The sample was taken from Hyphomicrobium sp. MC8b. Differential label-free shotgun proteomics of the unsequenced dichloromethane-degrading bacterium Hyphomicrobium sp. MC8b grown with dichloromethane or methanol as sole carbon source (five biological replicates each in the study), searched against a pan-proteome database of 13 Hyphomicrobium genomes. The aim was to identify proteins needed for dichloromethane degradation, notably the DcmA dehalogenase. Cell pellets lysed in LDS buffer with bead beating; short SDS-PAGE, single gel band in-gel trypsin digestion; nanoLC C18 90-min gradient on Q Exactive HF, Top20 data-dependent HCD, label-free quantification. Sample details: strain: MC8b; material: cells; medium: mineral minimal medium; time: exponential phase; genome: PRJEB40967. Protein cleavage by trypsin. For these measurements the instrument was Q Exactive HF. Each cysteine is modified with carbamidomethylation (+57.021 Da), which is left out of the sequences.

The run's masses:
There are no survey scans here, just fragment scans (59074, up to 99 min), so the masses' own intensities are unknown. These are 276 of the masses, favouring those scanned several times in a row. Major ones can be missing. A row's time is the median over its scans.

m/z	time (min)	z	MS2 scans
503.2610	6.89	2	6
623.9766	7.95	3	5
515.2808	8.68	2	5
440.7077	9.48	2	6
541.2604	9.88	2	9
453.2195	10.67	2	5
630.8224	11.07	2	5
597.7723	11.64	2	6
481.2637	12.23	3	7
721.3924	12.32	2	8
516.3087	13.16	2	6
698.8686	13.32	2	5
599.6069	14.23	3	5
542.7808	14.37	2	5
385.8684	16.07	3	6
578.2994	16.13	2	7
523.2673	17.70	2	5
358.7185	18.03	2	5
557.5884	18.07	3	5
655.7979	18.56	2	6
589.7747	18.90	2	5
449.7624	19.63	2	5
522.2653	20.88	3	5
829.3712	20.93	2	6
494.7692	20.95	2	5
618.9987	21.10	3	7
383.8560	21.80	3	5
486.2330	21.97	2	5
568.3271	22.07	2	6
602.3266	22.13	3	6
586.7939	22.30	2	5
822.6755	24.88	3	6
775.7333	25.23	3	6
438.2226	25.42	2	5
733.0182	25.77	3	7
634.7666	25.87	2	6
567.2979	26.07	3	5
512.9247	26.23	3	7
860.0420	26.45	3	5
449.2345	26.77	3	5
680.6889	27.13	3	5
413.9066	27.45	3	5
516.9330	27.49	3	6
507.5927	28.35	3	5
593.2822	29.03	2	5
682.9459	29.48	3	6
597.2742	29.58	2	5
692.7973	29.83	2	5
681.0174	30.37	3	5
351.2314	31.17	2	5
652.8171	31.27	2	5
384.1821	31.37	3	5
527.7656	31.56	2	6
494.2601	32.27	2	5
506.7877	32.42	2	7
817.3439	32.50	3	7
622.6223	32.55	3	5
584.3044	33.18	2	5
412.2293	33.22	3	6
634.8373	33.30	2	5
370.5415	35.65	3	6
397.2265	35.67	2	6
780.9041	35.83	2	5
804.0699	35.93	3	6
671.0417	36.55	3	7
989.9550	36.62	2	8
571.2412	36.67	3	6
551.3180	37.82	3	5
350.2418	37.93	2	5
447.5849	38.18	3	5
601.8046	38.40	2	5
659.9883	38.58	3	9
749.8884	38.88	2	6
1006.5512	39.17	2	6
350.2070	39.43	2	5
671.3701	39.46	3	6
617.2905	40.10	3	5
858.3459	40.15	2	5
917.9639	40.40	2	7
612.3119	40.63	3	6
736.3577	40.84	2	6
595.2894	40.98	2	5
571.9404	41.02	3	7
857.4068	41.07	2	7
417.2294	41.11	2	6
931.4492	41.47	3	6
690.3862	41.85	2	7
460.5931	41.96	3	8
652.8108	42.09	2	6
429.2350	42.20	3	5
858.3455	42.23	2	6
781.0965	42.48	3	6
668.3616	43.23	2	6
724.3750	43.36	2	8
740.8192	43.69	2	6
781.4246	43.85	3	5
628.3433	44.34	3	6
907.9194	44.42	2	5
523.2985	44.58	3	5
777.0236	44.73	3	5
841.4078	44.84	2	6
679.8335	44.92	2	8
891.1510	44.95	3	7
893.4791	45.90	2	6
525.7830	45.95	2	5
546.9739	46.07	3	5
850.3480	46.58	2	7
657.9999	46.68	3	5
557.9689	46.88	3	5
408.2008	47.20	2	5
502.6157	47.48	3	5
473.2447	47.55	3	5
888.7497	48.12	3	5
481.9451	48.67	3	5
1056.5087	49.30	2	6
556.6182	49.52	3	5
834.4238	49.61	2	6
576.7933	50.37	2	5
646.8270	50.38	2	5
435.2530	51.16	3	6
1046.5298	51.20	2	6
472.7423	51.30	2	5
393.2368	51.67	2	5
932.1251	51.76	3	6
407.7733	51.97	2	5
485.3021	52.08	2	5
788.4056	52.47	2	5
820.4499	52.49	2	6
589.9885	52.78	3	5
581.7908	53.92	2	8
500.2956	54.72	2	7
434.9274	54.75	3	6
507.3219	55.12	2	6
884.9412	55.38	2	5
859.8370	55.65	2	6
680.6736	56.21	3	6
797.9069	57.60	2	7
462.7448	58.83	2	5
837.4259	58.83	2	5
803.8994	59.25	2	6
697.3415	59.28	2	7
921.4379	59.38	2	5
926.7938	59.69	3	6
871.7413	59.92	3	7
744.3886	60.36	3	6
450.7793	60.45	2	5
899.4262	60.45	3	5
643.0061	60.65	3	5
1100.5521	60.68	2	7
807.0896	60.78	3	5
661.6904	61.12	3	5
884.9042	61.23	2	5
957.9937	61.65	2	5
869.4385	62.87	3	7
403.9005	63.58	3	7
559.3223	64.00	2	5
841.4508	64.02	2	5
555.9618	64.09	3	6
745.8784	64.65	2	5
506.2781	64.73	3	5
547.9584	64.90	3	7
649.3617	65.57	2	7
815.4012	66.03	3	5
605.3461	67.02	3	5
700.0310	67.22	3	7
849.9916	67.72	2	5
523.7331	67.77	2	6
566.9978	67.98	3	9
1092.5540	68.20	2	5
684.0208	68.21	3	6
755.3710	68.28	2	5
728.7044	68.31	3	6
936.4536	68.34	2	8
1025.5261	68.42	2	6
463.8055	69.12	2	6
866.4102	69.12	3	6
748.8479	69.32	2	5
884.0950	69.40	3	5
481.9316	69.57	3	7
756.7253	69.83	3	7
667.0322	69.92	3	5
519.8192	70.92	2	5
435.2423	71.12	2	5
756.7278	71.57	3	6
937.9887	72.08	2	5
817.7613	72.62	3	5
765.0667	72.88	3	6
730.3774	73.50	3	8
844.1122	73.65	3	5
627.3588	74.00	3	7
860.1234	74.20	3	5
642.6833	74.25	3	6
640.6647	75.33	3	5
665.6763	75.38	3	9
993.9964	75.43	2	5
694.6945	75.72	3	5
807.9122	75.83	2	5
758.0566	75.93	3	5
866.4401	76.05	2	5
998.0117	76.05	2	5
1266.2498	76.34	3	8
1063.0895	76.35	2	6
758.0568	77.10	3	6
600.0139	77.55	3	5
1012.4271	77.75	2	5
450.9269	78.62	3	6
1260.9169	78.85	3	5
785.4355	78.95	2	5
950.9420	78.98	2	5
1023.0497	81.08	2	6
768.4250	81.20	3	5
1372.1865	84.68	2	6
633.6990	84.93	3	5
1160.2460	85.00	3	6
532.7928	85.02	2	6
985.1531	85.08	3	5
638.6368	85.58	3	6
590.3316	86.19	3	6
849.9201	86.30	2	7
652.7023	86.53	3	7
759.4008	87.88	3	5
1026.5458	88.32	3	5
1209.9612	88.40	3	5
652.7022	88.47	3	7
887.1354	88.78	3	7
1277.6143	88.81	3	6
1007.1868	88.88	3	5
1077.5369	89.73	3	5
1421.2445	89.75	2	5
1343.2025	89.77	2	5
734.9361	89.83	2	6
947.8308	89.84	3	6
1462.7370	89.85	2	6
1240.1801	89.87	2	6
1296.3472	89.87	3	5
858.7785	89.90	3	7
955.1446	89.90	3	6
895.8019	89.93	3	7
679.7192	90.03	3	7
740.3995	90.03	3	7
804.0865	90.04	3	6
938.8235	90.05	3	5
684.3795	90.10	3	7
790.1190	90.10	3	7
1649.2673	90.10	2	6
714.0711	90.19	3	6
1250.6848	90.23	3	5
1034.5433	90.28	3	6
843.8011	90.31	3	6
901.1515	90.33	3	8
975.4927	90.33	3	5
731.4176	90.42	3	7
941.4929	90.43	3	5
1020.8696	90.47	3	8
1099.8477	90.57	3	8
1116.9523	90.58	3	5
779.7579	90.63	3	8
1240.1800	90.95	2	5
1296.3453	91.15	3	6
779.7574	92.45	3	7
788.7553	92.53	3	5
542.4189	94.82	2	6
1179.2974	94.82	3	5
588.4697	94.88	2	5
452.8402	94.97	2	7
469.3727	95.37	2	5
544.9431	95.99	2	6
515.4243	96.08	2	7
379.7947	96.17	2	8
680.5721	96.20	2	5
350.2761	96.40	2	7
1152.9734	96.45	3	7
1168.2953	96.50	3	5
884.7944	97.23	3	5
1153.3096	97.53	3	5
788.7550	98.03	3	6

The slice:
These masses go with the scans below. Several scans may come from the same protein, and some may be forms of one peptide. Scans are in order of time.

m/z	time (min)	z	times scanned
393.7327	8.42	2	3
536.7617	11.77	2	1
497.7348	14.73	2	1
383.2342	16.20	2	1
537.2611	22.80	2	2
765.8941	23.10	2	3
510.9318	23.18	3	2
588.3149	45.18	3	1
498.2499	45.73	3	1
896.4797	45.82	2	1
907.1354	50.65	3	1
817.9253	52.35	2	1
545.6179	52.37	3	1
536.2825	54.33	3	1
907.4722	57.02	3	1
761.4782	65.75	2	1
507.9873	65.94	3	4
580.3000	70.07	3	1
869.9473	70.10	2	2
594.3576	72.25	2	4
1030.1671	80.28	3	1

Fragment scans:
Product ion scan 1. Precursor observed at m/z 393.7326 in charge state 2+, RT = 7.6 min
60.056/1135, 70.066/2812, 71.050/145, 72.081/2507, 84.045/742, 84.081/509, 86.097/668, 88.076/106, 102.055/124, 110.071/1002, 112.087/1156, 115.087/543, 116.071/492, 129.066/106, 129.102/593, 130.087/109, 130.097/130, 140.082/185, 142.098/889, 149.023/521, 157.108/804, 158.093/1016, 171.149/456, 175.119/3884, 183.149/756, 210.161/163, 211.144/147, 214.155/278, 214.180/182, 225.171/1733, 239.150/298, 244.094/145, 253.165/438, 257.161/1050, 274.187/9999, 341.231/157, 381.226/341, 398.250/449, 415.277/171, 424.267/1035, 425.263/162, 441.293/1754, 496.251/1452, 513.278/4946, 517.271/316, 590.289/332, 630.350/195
Candidates:
1) RIAGDVR	confident, 99%
Protein: Large ribosomal subunit protein uL22 (rplV, N0B3V7, Hyphomicrobium denitrificans)
Marked peaks: 72.081 V immonium; 86.097 L/I immonium; 112.087 R-NH3 immonium; 129.066 int. AG; 157.108 y1-H2O; 158.093 y1-NH3; 175.119 y1; 244.094 int. AGD; 253.165 b2-NH3; 257.161 y2-NH3; 274.187 y2; 341.231 b3; 381.226 b4-NH3; 398.250 b4; 496.251 b5-NH3; 513.278 b5; 517.271 y5; 630.350 y6

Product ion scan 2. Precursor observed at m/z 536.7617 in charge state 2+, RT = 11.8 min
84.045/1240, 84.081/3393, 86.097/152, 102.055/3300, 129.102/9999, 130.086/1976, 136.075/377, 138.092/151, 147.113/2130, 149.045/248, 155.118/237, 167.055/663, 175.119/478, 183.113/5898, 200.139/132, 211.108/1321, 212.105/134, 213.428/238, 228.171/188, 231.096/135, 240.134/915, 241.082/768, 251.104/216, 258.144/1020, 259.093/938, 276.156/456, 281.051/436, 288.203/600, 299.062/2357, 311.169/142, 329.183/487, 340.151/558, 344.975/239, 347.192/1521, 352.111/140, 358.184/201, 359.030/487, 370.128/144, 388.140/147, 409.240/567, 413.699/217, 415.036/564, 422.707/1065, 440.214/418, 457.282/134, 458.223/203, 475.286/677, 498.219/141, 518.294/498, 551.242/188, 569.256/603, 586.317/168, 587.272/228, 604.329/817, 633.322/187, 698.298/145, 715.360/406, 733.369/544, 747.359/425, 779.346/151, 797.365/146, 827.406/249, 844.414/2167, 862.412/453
Candidates:
1) [Gln->pyro-Glu]-QVEEEKAEK	confident, 99%
Protein: Large ribosomal subunit protein uL22 (rplV, N0B3V7, Hyphomicrobium denitrificans)
Marked peaks: 84.045 a1; 84.081 K-NH3 immonium; 102.055 E immonium; 129.102 y1-H2O; 130.086 y1-NH3; 147.113 y1; 183.113 a2; 200.139 int. KA; 211.108 b2; 231.096 int. EE-CO; 241.082 int. EE-H2O; 258.144 y2-H2O; 259.093 int. EE; 276.156 y2; 329.183 y3-H2O; 340.151 b3; 347.192 y3; 358.184 y6-H2O²⁺; 422.707 y7-H2O²⁺; 457.282 y4-H2O; 458.223 int. EEKA; 475.286 y4; 586.317 y5-H2O; 604.329 y5; 715.360 y6-H2O; 733.369 y6; 779.346 b7-H2O; 797.365 b7; 844.414 y7-H2O; 862.412 y7

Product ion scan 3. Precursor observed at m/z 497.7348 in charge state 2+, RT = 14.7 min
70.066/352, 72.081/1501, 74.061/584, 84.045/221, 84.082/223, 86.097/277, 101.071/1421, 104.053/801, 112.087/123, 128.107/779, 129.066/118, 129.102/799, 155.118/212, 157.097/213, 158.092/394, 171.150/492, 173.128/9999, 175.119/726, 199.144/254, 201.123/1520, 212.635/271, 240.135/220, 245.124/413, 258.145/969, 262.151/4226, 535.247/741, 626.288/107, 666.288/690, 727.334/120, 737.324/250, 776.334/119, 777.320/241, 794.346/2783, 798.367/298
Candidates: no confident match

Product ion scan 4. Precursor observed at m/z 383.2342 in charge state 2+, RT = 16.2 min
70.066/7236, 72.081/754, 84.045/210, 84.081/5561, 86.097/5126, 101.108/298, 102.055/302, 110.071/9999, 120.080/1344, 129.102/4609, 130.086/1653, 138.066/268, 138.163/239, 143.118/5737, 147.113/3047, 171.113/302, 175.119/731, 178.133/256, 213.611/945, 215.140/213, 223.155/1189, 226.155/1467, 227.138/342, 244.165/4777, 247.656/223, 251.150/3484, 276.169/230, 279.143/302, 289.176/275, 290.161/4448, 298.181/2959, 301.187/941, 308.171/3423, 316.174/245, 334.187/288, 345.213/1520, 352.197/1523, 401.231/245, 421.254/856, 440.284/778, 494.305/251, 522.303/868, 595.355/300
Candidates:
1) GLHLTPK	confident, 99%
Protein: MarR family transcriptional regulator (HYPDE_30283, N0BB21, Hyphomicrobium denitrificans)
Marked peaks: 70.066 P immonium; 84.081 K-NH3 immonium; 86.097 L/I immonium; 101.108 K immonium; 110.071 H immonium; 129.102 y1-H2O; 130.086 y1-NH3; 143.118 a2; 147.113 y1; 171.113 b2; 215.140 int. LT; 223.155 int. LH-CO; 226.155 y2-H2O; 227.138 y2-NH3; 244.165 y2; 251.150 int. LH; 289.176 y5-H2O²⁺; 290.161 b3-H2O; 298.181 y5²⁺; 308.171 b3; 334.187 int. HLT-H2O; 345.213 y3; 352.197 int. HLT; 421.254 b4; 440.284 y4-H2O; 494.305 a5; 522.303 b5; 595.355 y5

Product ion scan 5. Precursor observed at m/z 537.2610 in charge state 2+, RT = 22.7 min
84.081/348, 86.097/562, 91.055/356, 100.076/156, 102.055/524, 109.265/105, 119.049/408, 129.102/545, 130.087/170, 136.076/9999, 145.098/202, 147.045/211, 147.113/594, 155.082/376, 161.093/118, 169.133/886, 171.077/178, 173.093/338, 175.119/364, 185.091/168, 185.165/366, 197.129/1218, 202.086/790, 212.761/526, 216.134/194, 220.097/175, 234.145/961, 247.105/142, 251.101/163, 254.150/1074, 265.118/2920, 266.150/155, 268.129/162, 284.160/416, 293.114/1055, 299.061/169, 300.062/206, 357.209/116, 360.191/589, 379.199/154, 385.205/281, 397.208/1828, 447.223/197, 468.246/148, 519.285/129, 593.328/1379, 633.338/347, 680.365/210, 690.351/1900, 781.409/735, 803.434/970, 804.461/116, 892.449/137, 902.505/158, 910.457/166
Candidates:
1) YETSPVYSK	confident, 99%
Protein: Enamine deaminase RidA, house cleaning of reactive enamine intermediates, YjgF/YER057c/UK114 family (SAMN04488557_1801, A0A1I7NEA3, Hyphomicrobium facile)
Marked peaks: 84.081 K-NH3 immonium; 102.055 E immonium; 129.102 y1-H2O; 130.087 y1-NH3; 136.076 Y immonium; 147.113 y1; 169.133 int. PV-CO; 185.091 int. SP; 197.129 int. PV; 216.134 y2-H2O; 234.145 y2; 251.101 int. YS; 265.118 a2; 266.150 int. SPV-H2O; 284.160 int. SPV; 293.114 b2; 360.191 int. PVY; 379.199 y3-H2O; 397.208 y3; 447.223 int. SPVY; 593.328 y5; 680.365 y6; 781.409 y7; 892.449 y8-H2O; 910.457 y8

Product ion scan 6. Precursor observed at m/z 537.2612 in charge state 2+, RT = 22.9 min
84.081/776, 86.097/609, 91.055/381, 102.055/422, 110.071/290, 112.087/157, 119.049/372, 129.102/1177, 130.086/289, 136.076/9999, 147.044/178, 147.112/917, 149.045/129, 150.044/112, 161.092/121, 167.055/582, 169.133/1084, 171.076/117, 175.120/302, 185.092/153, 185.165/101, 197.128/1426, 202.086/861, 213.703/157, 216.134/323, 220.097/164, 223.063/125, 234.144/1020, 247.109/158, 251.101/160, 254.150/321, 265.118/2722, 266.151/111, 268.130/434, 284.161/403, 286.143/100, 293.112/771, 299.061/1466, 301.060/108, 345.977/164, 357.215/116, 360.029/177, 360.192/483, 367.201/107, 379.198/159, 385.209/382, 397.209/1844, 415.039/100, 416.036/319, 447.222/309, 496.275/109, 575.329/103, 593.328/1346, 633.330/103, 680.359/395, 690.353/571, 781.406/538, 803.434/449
Same precursor as scan 5 and at about the same time. Recurring here: scan 5's b2, y1, y2, y3, y5, y6 and y7.
Candidates:
1) YETSPVYSK	confident, 99%
Protein: Enamine deaminase RidA, house cleaning of reactive enamine intermediates, YjgF/YER057c/UK114 family (SAMN04488557_1801, A0A1I7NEA3, Hyphomicrobium facile)
Marked peaks: 84.081 K-NH3 immonium; 102.055 E immonium; 129.102 y1-H2O; 130.086 y1-NH3; 136.076 Y immonium; 147.112 y1; 169.133 int. PV-CO; 185.092 int. SP; 197.128 int. PV; 216.134 y2-H2O; 234.144 y2; 251.101 int. YS; 265.118 a2; 266.151 int. SPV-H2O; 284.161 int. SPV; 293.112 b2; 360.192 int. PVY; 379.198 y3-H2O; 385.209 int. TSPV; 397.209 y3; 447.222 int. SPVY; 496.275 y4; 593.328 y5; 680.359 y6; 781.406 y7

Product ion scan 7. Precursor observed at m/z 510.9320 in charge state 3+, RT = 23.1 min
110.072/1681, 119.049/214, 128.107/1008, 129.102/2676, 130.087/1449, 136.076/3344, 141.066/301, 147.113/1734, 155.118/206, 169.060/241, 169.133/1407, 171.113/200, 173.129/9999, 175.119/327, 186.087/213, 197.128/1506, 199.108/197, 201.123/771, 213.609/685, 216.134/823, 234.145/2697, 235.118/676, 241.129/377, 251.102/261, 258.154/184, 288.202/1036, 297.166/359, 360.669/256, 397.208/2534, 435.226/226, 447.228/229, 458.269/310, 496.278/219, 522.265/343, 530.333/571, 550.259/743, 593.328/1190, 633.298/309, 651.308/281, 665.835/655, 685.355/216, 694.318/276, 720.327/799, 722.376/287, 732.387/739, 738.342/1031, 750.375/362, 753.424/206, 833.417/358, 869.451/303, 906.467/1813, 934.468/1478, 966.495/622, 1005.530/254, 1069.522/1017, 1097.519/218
Against scan 6, the neutral mass is about 457.27 Da heavier. The peaks in common include that scan's y1, y2, y3, y4 and y5. Moved by the same mass: scan 6's b2 to 750.375 (b6 here).
Candidates:
1) TVTRYETSPVYSK	confident, 99%
Protein: Enamine deaminase RidA, house cleaning of reactive enamine intermediates, YjgF/YER057c/UK114 family (SAMN04488557_1801, A0A1I7NEA3, Hyphomicrobium facile)
Marked peaks: 129.102 y1-H2O; 130.087 y1-NH3; 136.076 Y immonium; 147.113 y1; 169.133 int. PV-CO; 173.129 a2; 197.128 int. PV; 199.108 y3²⁺; 201.123 b2; 216.134 y2-H2O; 234.145 y2; 251.102 int. YS; 258.154 int. TR; 297.166 y5²⁺; 397.208 y3; 458.269 b4; 496.278 y4; 550.259 int. TRYE; 593.328 y5; 665.835 y11²⁺; 750.375 b6; 833.417 b7-H2O

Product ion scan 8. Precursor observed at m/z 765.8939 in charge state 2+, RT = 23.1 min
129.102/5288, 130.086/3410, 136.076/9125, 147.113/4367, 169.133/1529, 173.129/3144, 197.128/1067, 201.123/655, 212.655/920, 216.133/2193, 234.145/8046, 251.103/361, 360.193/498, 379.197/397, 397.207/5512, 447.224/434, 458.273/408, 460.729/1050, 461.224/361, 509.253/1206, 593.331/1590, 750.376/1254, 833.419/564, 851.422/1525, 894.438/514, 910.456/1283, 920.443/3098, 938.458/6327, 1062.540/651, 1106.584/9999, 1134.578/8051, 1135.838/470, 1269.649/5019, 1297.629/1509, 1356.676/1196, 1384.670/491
Same neutral mass as scan 7, at another charge and at about the same time. The peaks in common include that scan's b2, b4, b6, y1, y2, y3 and y5.
Candidates:
1) TVTRYETSPVYSK	confident, 99%
Protein: Enamine deaminase RidA, house cleaning of reactive enamine intermediates, YjgF/YER057c/UK114 family (SAMN04488557_1801, A0A1I7NEA3, Hyphomicrobium facile)
Marked peaks: 129.102 y1-H2O; 130.086 y1-NH3; 136.076 Y immonium; 147.113 y1; 169.133 int. PV-CO; 173.129 a2; 197.128 int. PV; 201.123 b2; 216.133 y2-H2O; 234.145 y2; 251.103 int. YS; 360.193 int. PVY; 379.197 y3-H2O; 397.207 y3; 447.224 int. SPVY; 458.273 b4; 460.729 b8-H2O²⁺; 461.224 b8-NH3²⁺; 509.253 b9-H2O²⁺; 593.331 y5; 750.376 b6; 833.419 b7-H2O; 851.422 b7; 910.456 y8; 920.443 b8-H2O; 938.458 b8; 1106.584 a10; 1134.578 b10; 1269.649 a11; 1297.629 b11; 1356.676 a12; 1384.670 b12

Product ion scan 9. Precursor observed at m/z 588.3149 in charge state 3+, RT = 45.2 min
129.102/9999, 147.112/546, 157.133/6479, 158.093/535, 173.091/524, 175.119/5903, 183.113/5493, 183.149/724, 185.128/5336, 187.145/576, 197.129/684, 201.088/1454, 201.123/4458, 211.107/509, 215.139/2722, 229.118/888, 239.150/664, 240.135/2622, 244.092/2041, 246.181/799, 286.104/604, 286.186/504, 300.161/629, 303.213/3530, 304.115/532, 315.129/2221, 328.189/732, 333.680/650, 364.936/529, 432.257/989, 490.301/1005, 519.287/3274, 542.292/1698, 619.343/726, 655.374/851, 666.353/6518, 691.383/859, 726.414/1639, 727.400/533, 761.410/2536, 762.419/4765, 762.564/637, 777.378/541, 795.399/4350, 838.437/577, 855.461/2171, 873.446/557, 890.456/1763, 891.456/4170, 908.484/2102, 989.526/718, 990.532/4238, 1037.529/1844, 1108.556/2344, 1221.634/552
Candidates:
1) KVDQALAELEFSEKR	confident, 99%
Protein: Large ribosomal subunit protein uL22 (rplV, N0B3V7, Hyphomicrobium denitrificans)
Marked peaks: 157.133 int. AL-CO; 158.093 y1-NH3; 173.091 int. AE-CO; 175.119 y1; 185.128 int. AL; 201.088 int. AE; 244.092 int. DQ; 286.186 y2-NH3; 303.213 y2; 315.129 int. DQA; 328.189 b6²⁺; 333.680 y5²⁺; 432.257 y3; 519.287 y4; 542.292 b5; 655.374 b6; 666.353 y5; 726.414 b7; 777.378 y6-H2O; 795.399 y6; 838.437 b8-NH3; 855.461 b8; 890.456 y7-H2O; 891.456 y7-NH3; 908.484 y7; 1037.529 y8; 1108.556 y9; 1221.634 y10

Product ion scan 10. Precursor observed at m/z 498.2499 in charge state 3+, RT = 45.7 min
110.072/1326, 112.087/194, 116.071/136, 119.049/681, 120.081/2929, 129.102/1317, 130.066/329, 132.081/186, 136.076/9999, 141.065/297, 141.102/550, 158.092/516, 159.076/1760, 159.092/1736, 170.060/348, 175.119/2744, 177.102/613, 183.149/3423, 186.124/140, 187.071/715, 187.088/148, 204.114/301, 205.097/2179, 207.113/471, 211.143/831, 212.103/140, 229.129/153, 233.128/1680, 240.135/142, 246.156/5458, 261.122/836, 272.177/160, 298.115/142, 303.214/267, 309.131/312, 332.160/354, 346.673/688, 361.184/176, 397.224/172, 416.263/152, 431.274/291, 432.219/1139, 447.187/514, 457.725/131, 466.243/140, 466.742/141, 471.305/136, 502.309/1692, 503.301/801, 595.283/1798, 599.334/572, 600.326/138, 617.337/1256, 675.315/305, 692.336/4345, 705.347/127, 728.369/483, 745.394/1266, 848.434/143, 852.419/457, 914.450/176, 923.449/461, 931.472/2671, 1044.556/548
Candidates:
1) DAYPIWQDAQKR selected as M+2	probable, 90%
Protein: MarR family transcriptional regulator (HYPDE_30283, N0BB21, Hyphomicrobium denitrificans)
Marked peaks: 112.087 R-NH3 immonium; 136.076 Y immonium; 158.092 y1-NH3; 159.076 a2; 159.092 W immonium; 175.119 y1; 183.149 int. PI-CO; 187.071 b2; 211.143 int. PI; 233.128 int. YP-CO; 261.122 int. YP; 303.214 y2; 332.160 int. AYP; 397.224 int. PIW; 431.274 y3; 447.187 b4; 457.725 y7-NH3²⁺; 466.243 y7²⁺; 466.742 y7²⁺ isotope; 502.309 y4; 617.337 y5; 728.369 y6-NH3; 745.394 y6; 914.450 y7-NH3; 931.472 y7; 1044.556 y8

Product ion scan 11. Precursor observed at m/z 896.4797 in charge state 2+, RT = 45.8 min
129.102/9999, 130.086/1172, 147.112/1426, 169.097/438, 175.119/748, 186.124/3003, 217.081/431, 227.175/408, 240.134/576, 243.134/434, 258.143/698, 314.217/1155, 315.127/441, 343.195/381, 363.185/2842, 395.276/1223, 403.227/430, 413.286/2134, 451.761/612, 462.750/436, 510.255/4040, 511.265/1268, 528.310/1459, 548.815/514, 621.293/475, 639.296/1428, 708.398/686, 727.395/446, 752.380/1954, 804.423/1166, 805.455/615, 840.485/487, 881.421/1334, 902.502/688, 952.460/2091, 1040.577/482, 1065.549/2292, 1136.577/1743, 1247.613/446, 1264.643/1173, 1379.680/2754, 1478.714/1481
Candidates:
1) GKKVDQALAELEFSEK	confident, 99%
Protein: Large ribosomal subunit protein uL22 (rplV, N0B3V7, Hyphomicrobium denitrificans)
Marked peaks: 129.102 y1-H2O; 130.086 y1-NH3; 147.112 y1; 169.097 b2-NH3; 186.124 b2; 217.081 int. SE; 243.134 int. EL; 258.143 y2-H2O; 314.217 b3; 315.127 int. DQA; 343.195 int. KVD; 363.185 y3; 395.276 b4-H2O; 413.286 b4; 510.255 y4; 528.310 b5; 621.293 y5-H2O; 639.296 y5; 727.395 b7; 752.380 y6; 840.485 b8; 881.421 y7; 952.460 y8; 1040.577 b10; 1065.549 y9; 1136.577 y10; 1247.613 y11-NH3; 1264.643 y11; 1379.680 y12; 1478.714 y13

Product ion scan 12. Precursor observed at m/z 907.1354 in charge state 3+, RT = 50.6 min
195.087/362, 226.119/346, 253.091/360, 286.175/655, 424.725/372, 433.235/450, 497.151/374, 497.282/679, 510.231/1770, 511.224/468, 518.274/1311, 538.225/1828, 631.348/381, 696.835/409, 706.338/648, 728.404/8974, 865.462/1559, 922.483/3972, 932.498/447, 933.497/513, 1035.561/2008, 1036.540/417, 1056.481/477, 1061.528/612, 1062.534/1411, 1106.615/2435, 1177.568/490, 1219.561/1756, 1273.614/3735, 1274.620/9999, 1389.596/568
Candidates:
1) GLGWDTEKVNVN[Deamidated]GGAIAIGHPIGASGAR selected as M+1	likely, 70%
2) GLGWDTEKVN[Deamidated]VNGGAIAIGHPIGASGAR selected as M+1	unlikely, 15%
Marked peaks (first sequence): 195.087 int. GH; 424.725 y9-NH3²⁺; 433.235 y9²⁺; 511.224 b5-H2O; 518.274 y6; 631.348 y7; 706.338 b14-NH3²⁺; 728.404 y8; 865.462 y9; 922.483 y10; 1035.561 y11; 1036.540 y22-NH3²⁺; 1106.615 y12

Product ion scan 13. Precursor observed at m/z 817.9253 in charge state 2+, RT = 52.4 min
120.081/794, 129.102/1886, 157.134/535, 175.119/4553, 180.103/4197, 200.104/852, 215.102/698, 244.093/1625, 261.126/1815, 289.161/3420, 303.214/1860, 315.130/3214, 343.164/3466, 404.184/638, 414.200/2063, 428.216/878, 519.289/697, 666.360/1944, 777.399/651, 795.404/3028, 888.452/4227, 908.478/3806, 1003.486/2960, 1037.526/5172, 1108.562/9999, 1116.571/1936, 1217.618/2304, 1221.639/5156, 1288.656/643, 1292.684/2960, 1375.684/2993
Relative to scan 9, this peptide measures about 128.09 Da lighter. Recurring here: that scan's y2, y4, y5, y6, y7, y8, y9 and y10. Shifted by that mass: scan 9's b5 to 414.200 (b4 here).
Candidates:
1) VDQALAELEFSEKR	confident, 99%
Protein: Large ribosomal subunit protein uL22 (rplV, N0B3V7, Hyphomicrobium denitrificans)
Marked peaks: 120.081 F immonium; 175.119 y1; 200.104 int. QA; 215.102 b2; 244.093 int. DQ; 303.214 y2; 315.130 int. DQA; 343.164 b3; 414.200 b4; 428.216 int. DQAL; 519.289 y4; 666.360 y5; 777.399 y6-H2O; 795.404 y6; 908.478 y7; 1037.526 y8; 1108.562 y9; 1116.571 b10; 1221.639 y10; 1292.684 y11

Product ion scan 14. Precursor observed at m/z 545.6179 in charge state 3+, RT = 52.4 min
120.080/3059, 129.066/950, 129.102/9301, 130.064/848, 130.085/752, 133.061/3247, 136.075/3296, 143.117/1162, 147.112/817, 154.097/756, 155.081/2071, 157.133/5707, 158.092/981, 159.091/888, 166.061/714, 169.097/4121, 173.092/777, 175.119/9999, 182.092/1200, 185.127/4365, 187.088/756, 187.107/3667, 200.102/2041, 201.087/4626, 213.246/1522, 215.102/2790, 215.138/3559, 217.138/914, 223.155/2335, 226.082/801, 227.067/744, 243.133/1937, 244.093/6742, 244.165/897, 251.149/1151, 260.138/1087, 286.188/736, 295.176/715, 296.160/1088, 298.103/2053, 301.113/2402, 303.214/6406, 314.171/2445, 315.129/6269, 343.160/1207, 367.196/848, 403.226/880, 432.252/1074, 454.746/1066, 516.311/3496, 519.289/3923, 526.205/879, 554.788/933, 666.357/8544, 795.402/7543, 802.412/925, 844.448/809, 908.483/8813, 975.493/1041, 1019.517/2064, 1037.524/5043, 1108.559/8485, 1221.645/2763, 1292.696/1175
Same neutral mass as scan 13, at another charge and at about the same time. Recurring here: that scan's y4, y5, y6, y7, y8, y9, y10 and y11.
Candidates:
1) VDQALAELEFSEKR	confident, 99%
Protein: Large ribosomal subunit protein uL22 (rplV, N0B3V7, Hyphomicrobium denitrificans)
Marked peaks: 120.080 F immonium; 157.133 int. AL-CO; 158.092 y1-NH3; 173.092 int. AE-CO; 175.119 y1; 185.127 int. AL; 187.107 a2; 200.102 int. QA; 201.087 int. AE; 215.102 b2; 215.138 int. EL-CO; 243.133 int. EL; 244.093 int. DQ; 286.188 y2-NH3; 296.160 int. LAE-H2O; 303.214 y2; 314.171 int. LAE; 315.129 int. DQA; 343.160 b3; 432.252 y3; 454.746 y7²⁺; 519.289 y4; 554.788 y9²⁺; 666.357 y5; 795.402 y6; 908.483 y7; 1019.517 y8-H2O; 1037.524 y8; 1108.559 y9; 1221.645 y10; 1292.696 y11

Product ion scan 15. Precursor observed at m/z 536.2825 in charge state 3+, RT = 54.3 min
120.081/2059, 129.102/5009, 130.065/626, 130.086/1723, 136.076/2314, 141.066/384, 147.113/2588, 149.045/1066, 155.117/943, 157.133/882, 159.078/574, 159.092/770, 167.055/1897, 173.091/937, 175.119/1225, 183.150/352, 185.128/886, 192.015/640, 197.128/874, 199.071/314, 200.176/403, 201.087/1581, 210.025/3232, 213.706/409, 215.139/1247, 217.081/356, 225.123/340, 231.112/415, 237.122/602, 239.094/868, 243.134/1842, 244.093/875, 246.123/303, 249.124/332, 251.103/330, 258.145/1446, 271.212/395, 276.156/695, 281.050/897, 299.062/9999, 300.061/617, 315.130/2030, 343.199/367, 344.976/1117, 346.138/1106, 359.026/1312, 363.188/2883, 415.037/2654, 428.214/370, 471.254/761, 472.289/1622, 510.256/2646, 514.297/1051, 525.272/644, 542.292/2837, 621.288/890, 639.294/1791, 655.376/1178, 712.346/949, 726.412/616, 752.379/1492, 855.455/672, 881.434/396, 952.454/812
Compared with scan 9, this peptide measures about 156.10 Da lighter. Recurring here: that scan's b5, b6, b7 and b8. Moved by the same mass: scan 9's y2 to 147.113 (y1 here), y3 to 276.156 (y2 here), y4 to 363.188 (y3 here), y5 to 510.256 (y4 here), y6 to 639.294 (y5 here).
Candidates:
1) KVDQALAELEFSEK	confident, 99%
Protein: Large ribosomal subunit protein uL22 (rplV, N0B3V7, Hyphomicrobium denitrificans)
Marked peaks: 120.081 F immonium; 129.102 y1-H2O; 130.086 y1-NH3; 147.113 y1; 173.091 y3-H2O²⁺; 200.176 a2; 258.145 y2-H2O; 276.156 y2; 315.130 int. DQA; 343.199 b3; 363.188 y3; 428.214 int. DQAL; 471.254 b4; 510.256 y4; 514.297 a5; 525.272 b5-NH3; 542.292 b5; 621.288 y5-H2O; 639.294 y5; 655.376 b6; 726.412 b7; 752.379 y6; 855.455 b8; 881.434 y7; 952.454 y8

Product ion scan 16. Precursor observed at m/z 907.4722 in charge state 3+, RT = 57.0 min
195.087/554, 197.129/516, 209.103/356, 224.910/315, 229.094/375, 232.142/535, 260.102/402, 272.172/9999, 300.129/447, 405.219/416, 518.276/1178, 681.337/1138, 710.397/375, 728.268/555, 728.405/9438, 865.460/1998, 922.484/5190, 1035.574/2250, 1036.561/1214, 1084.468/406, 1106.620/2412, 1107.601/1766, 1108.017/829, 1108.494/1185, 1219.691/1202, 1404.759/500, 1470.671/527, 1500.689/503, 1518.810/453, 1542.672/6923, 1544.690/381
Candidates:
1) GLGWDTEKVNVN[Deamidated]GGAIAIGHPIGASGAR selected as M+2	possible, 50%
2) GLGWDTEKVN[Deamidated]VNGGAIAIGHPIGASGAR selected as M+2	unlikely, 35%
Marked peaks (first sequence): 195.087 int. GH; 518.276 y6; 710.397 y8-H2O; 728.405 y8; 865.460 y9; 922.484 y10; 1035.574 y11; 1036.561 y22-NH3²⁺; 1106.620 y12; 1219.691 y13; 1404.759 y16

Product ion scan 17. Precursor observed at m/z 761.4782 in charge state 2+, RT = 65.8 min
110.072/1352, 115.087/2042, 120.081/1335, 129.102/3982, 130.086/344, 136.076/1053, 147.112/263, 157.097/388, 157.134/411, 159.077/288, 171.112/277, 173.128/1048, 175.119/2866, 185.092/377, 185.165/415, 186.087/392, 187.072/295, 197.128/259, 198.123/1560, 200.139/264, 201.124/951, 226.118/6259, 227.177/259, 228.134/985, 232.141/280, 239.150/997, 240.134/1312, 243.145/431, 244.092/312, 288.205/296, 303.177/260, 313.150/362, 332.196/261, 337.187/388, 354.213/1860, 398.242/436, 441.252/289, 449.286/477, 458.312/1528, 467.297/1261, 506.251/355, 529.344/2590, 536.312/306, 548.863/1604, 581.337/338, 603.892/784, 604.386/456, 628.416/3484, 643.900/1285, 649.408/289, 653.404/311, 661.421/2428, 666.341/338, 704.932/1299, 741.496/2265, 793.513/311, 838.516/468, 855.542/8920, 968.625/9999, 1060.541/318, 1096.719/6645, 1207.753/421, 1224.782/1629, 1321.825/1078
Candidates:
1) ISPQKLNLVAGLIR	confident, 99%
Protein: Large ribosomal subunit protein uL22 (rplV, N0B3V7, Hyphomicrobium denitrificans)
Marked peaks: 157.097 int. SP-CO; 171.112 int. VA; 173.128 a2; 175.119 y1; 185.092 int. SP; 198.123 int. PQ-CO; 200.139 int. LN-CO; 201.124 b2; 226.118 int. PQ; 227.177 int. LI; 228.134 int. LN; 288.205 y2; 313.150 int. SPQ; 354.213 int. PQK; 398.242 int. NLVA; 458.312 y4; 467.297 int. PQKL; 529.344 y5; 536.312 b5-H2O; 548.863 y10²⁺; 581.337 int. PQKLN; 604.386 y11-NH3²⁺; 628.416 y6; 649.408 b6-H2O; 661.421 y12²⁺; 704.932 y13²⁺; 741.496 y7; 838.516 y8-NH3; 855.542 y8; 968.625 y9; 1096.719 y10; 1207.753 y11-NH3; 1224.782 y11; 1321.825 y12

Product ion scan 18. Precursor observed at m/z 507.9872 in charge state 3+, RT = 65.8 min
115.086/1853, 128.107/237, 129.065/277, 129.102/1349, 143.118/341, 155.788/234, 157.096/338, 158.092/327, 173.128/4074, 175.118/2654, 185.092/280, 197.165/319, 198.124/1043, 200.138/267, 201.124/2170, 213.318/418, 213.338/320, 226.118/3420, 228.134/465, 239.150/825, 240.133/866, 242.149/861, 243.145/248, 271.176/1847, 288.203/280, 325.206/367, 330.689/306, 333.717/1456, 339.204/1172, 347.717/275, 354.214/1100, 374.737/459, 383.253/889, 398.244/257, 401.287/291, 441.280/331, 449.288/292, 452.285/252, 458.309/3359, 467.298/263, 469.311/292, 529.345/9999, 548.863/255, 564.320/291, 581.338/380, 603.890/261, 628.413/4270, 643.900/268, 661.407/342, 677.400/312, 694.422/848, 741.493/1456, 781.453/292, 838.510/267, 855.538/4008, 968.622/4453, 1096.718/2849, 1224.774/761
The same neutral mass as scan 17, at another charge and at about the same time. Shared peaks include that scan's y5, y6, y7, y8, y9, y10, y10²⁺ and y11.
Candidates:
1) ISPQKLNLVAGLIR	confident, 99%
Protein: Large ribosomal subunit protein uL22 (rplV, N0B3V7, Hyphomicrobium denitrificans)
Marked peaks: 129.065 int. AG; 157.096 int. SP-CO; 158.092 y1-NH3; 173.128 a2; 175.118 y1; 185.092 int. SP; 198.124 int. PQ-CO; 200.138 int. LN-CO; 201.124 b2; 226.118 int. PQ; 228.134 int. LN; 242.149 int. AGL; 271.176 y2-NH3; 288.203 y2; 325.206 b6-H2O²⁺; 354.214 int. PQK; 401.287 y3; 441.280 y4-NH3; 458.309 y4; 467.298 int. PQKL; 469.311 int. KLNL; 529.345 y5; 548.863 y10²⁺; 581.338 int. PQKLN; 628.413 y6; 694.422 int. PQKLNL; 741.493 y7; 781.453 b7; 838.510 y8-NH3; 855.538 y8; 968.622 y9; 1096.718 y10; 1224.774 y11

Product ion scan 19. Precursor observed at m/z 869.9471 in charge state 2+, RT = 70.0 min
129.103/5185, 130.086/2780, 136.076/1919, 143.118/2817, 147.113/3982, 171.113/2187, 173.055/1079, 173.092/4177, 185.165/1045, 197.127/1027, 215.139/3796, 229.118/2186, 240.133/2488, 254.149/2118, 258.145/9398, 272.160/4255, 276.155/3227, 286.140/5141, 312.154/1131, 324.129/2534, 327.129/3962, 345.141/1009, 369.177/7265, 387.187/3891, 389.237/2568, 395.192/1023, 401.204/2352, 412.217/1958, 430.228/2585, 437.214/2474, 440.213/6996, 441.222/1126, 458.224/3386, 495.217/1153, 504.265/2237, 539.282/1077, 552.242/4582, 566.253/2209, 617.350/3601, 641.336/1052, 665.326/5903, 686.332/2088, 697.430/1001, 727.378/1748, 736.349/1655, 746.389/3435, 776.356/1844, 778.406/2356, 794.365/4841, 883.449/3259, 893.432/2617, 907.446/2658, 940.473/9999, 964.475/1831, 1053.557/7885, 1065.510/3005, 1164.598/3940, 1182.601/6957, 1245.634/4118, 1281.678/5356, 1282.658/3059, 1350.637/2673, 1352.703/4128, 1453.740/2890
Candidates:
1) DGITAVEIGHELDIEK	confident, 99%
Protein: MarR family transcriptional regulator (HYPDE_30283, N0BB21, Hyphomicrobium denitrificans)
Marked peaks: 129.103 y1-H2O; 130.086 y1-NH3; 143.118 int. GI-CO; 147.113 y1; 171.113 int. GI; 173.055 b2; 173.092 int. TA; 197.127 int. IT-H2O; 215.139 int. IT; 229.118 int. VE; 254.149 int. GIT-H2O; 258.145 a3; 272.160 int. GIT; 276.155 y2; 286.140 b3; 324.129 int. GHE; 369.177 b4-H2O; 387.187 b4; 389.237 y3; 401.204 int. TAVE; 430.228 a5; 437.214 int. EIGH; 440.213 b5-H2O; 458.224 b5; 495.217 int. HELD; 504.265 y4; 539.282 b6-H2O; 617.350 y5; 641.336 y11²⁺; 686.332 b7; 727.378 y13²⁺; 746.389 y6; 883.449 y7; 940.473 y8; 1053.557 y9; 1182.601 y10; 1352.703 y12; 1453.740 y13

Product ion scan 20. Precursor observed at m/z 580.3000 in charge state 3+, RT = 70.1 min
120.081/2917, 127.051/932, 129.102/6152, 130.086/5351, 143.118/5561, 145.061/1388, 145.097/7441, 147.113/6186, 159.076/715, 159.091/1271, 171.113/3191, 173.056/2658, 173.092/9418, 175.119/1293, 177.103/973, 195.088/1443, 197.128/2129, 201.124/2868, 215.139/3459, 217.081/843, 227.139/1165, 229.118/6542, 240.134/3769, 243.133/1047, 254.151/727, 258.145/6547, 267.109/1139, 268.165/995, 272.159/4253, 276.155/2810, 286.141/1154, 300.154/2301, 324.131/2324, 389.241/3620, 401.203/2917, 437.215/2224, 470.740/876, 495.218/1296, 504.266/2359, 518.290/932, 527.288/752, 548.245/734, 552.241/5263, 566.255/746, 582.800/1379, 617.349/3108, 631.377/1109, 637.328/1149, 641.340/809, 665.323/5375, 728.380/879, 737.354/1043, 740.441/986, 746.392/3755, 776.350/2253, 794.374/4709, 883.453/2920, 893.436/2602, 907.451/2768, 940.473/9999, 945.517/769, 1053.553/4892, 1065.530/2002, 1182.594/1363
Same neutral mass as scan 19, in a different charge state and at about the same time. Recurring here: that scan's y4, y5, y6, y7, y8, y9, y10 and y11²⁺.
Candidates:
1) DGITAVEIGHELDIEK	confident, 99%
Protein: MarR family transcriptional regulator (HYPDE_30283, N0BB21, Hyphomicrobium denitrificans)
Marked peaks: 129.102 y1-H2O; 130.086 y1-NH3; 145.061 a2; 147.113 y1; 173.056 b2; 254.151 int. GIT-H2O; 258.145 a3; 272.159 int. GIT; 276.155 y2; 286.141 b3; 300.154 int. AVE; 324.131 int. GHE; 389.241 y3; 401.203 int. TAVE; 437.215 int. EIGH; 470.740 y8²⁺; 495.218 int. HELD; 504.266 y4; 527.288 y9²⁺; 582.800 y10-H2O²⁺; 617.349 y5; 641.340 y11²⁺; 728.380 y6-H2O; 746.392 y6; 883.453 y7; 940.473 y8; 1053.553 y9; 1182.594 y10

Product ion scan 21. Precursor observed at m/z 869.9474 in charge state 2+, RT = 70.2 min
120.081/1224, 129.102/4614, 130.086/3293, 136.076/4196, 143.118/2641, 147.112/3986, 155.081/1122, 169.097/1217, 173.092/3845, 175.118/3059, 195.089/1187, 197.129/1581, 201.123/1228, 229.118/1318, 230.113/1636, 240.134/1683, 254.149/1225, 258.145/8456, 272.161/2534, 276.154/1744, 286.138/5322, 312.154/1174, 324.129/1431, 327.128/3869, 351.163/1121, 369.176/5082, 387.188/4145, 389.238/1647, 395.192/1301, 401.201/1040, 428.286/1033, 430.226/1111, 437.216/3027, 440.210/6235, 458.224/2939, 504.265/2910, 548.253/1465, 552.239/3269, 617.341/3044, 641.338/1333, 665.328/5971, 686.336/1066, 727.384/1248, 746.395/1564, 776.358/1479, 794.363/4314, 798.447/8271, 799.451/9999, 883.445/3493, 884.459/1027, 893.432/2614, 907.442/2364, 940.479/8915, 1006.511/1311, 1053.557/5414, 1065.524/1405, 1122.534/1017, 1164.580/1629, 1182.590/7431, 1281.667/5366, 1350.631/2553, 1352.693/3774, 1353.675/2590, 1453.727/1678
The same precursor as scan 19 and at about the same time. Recurring here: that scan's y7, y8, y9, y10, y11²⁺, y12, y13 and y13²⁺.
Candidates:
1) DGITAVEIGHELDIEK	confident, 99%
Protein: MarR family transcriptional regulator (HYPDE_30283, N0BB21, Hyphomicrobium denitrificans)
Marked peaks: 129.102 y1-H2O; 130.086 y1-NH3; 147.112 y1; 155.081 int. TA-H2O; 173.092 int. TA; 195.089 int. GH; 201.123 int. VE-CO; 229.118 int. VE; 254.149 int. GIT-H2O; 258.145 a3; 272.161 int. GIT; 276.154 y2; 286.138 b3; 324.129 int. GHE; 369.176 b4-H2O; 387.188 b4; 389.238 y3; 401.201 int. TAVE; 430.226 a5; 437.216 int. EIGH; 440.210 b5-H2O; 458.224 b5; 504.265 y4; 617.341 y5; 641.338 y11²⁺; 686.336 b7; 727.384 y13²⁺; 746.395 y6; 883.445 y7; 940.479 y8; 1053.557 y9; 1122.534 b11; 1164.580 y10-H2O; 1182.590 y10; 1281.667 y11; 1350.631 b13; 1352.693 y12; 1453.727 y13

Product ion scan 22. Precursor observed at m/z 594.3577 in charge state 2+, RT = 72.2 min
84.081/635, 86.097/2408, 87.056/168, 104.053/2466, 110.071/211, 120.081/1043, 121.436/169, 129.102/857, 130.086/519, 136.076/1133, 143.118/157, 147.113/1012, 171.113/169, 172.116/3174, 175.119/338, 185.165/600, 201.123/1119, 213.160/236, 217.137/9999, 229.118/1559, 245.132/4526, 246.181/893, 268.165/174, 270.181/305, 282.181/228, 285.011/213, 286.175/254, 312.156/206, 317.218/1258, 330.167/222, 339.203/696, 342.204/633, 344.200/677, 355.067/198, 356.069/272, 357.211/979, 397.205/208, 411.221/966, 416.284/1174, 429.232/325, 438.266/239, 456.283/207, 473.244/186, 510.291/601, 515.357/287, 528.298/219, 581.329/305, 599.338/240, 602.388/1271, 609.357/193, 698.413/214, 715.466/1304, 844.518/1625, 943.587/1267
Candidates:
1) MLVEISVVAVK	confident, 99%
Protein: Enamine deaminase RidA, house cleaning of reactive enamine intermediates, YjgF/YER057c/UK114 family (SAMN04488557_1801, A0A1I7NEA3, Hyphomicrobium facile)
Marked peaks: 84.081 K-NH3 immonium; 86.097 L/I immonium; 104.053 M immonium; 129.102 y1-H2O; 130.086 y1-NH3; 143.118 int. VA-CO; 147.113 y1; 171.113 int. VA; 185.165 int. LV-CO; 201.123 int. IS; 213.160 int. LV; 217.137 a2; 229.118 int. VE; 245.132 b2; 246.181 y2; 268.165 int. SVV-H2O; 270.181 int. VVA; 286.175 int. SVV; 312.156 int. EIS-H2O; 317.218 y3; 330.167 int. EIS; 342.204 int. LVE; 344.200 b3; 357.211 int. SVVA; 416.284 y4; 429.232 int. VEIS; 473.244 b4; 515.357 y5; 602.388 y6; 715.466 y7; 844.518 y8; 943.587 y9

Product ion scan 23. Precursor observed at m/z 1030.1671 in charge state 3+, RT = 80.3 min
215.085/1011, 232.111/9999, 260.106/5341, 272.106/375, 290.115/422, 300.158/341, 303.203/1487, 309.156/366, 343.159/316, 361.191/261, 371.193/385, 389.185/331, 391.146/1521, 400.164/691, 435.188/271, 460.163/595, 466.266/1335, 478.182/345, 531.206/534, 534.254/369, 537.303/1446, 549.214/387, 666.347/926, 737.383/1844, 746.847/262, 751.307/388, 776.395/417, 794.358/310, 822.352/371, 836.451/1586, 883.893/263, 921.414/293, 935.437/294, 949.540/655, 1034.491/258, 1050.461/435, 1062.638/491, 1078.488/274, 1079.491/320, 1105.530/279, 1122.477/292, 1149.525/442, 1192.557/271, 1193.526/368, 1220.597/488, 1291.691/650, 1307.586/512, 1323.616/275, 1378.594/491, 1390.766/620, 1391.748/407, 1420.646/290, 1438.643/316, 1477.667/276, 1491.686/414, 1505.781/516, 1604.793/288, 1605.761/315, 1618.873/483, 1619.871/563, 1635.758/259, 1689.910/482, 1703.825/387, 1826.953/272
Candidates:
1) CVMSAVANAENNHSLDVNDLIVAEAFVGK selected as M+1	probable, 85%
Protein: a variant or close relative of Large ribosomal subunit protein uL22 (rplV, N0B3V7, Hyphomicrobium denitrificans)
Marked peaks: 232.111 a2; 260.106 b2; 272.106 int. MSA-H2O; 290.115 int. MSA; 300.158 int. VAE; 303.203 y3; 343.159 int. NDL; 361.191 y7²⁺; 371.193 int. VAEA; 389.185 int. VMSA; 391.146 b3; 460.163 b4-H2O; 478.182 b4; 531.206 b5-H2O; 549.214 b5; 836.451 y16-H2O²⁺; 1220.597 y23²⁺; 1689.910 y16; 1826.953 y17

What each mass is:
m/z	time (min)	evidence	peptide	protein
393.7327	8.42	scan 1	RIAGDVR	rplV
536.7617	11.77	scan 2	[Gln->pyro-Glu]-QVEEEKAEK	rplV
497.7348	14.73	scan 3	not assigned	-
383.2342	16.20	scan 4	GLHLTPK	MarR family transcriptional regulator (N0BB21)
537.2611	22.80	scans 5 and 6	YETSPVYSK	Enamine deaminase RidA, house cleaning of reactive enamine intermediates, YjgF/YER057c/UK114 family (A0A1I7NEA3)
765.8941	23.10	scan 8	TVTRYETSPVYSK	Enamine deaminase RidA, house cleaning of reactive enamine intermediates, YjgF/YER057c/UK114 family (A0A1I7NEA3)
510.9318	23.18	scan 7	TVTRYETSPVYSK	Enamine deaminase RidA, house cleaning of reactive enamine intermediates, YjgF/YER057c/UK114 family (A0A1I7NEA3)
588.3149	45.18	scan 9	KVDQALAELEFSEKR	rplV
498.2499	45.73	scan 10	DAYPIWQDAQKR selected as M+2	MarR family transcriptional regulator (N0BB21)
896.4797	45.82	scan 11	GKKVDQALAELEFSEK	rplV
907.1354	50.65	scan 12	GLGWDTEKVNVN[Deamidated]GGAIAIGHPIGASGAR selected as M+1 (uncertain)	-
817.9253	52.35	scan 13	VDQALAELEFSEKR	rplV
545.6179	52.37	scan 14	VDQALAELEFSEKR	rplV
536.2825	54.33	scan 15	KVDQALAELEFSEK	rplV
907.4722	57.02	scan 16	GLGWDTEKVNVN[Deamidated]GGAIAIGHPIGASGAR selected as M+2 (uncertain)	-
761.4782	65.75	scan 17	ISPQKLNLVAGLIR	rplV
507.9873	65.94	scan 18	ISPQKLNLVAGLIR	rplV
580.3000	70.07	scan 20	DGITAVEIGHELDIEK	MarR family transcriptional regulator (N0BB21)
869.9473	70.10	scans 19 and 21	DGITAVEIGHELDIEK	MarR family transcriptional regulator (N0BB21)
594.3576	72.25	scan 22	MLVEISVVAVK	Enamine deaminase RidA, house cleaning of reactive enamine intermediates, YjgF/YER057c/UK114 family (A0A1I7NEA3)
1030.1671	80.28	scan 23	CVMSAVANAENNHSLDVNDLIVAEAFVGK selected as M+1	a variant or close relative of rplV

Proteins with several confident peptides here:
- Scans 1, 2, 9, 11, 13, 14, 15, 17, 18 and 23: 8 peptides of Large ribosomal subunit protein uL22 (rplV, N0B3V7, Hyphomicrobium denitrificans) or of its close relatives.
- Scans 4, 10, 19, 20 and 21: 3 peptides of MarR family transcriptional regulator (HYPDE_30283, N0BB21, Hyphomicrobium denitrificans). These scans cover residues 68-83, 111-117 and 124-135 of its 161 residues.
- Scans 5, 6, 7, 8 and 22: 3 peptides of Enamine deaminase RidA, house cleaning of reactive enamine intermediates, YjgF/YER057c/UK114 family (SAMN04488557_1801, A0A1I7NEA3, Hyphomicrobium facile). These scans cover residues 2-14 and 105-115 of its 115 residues.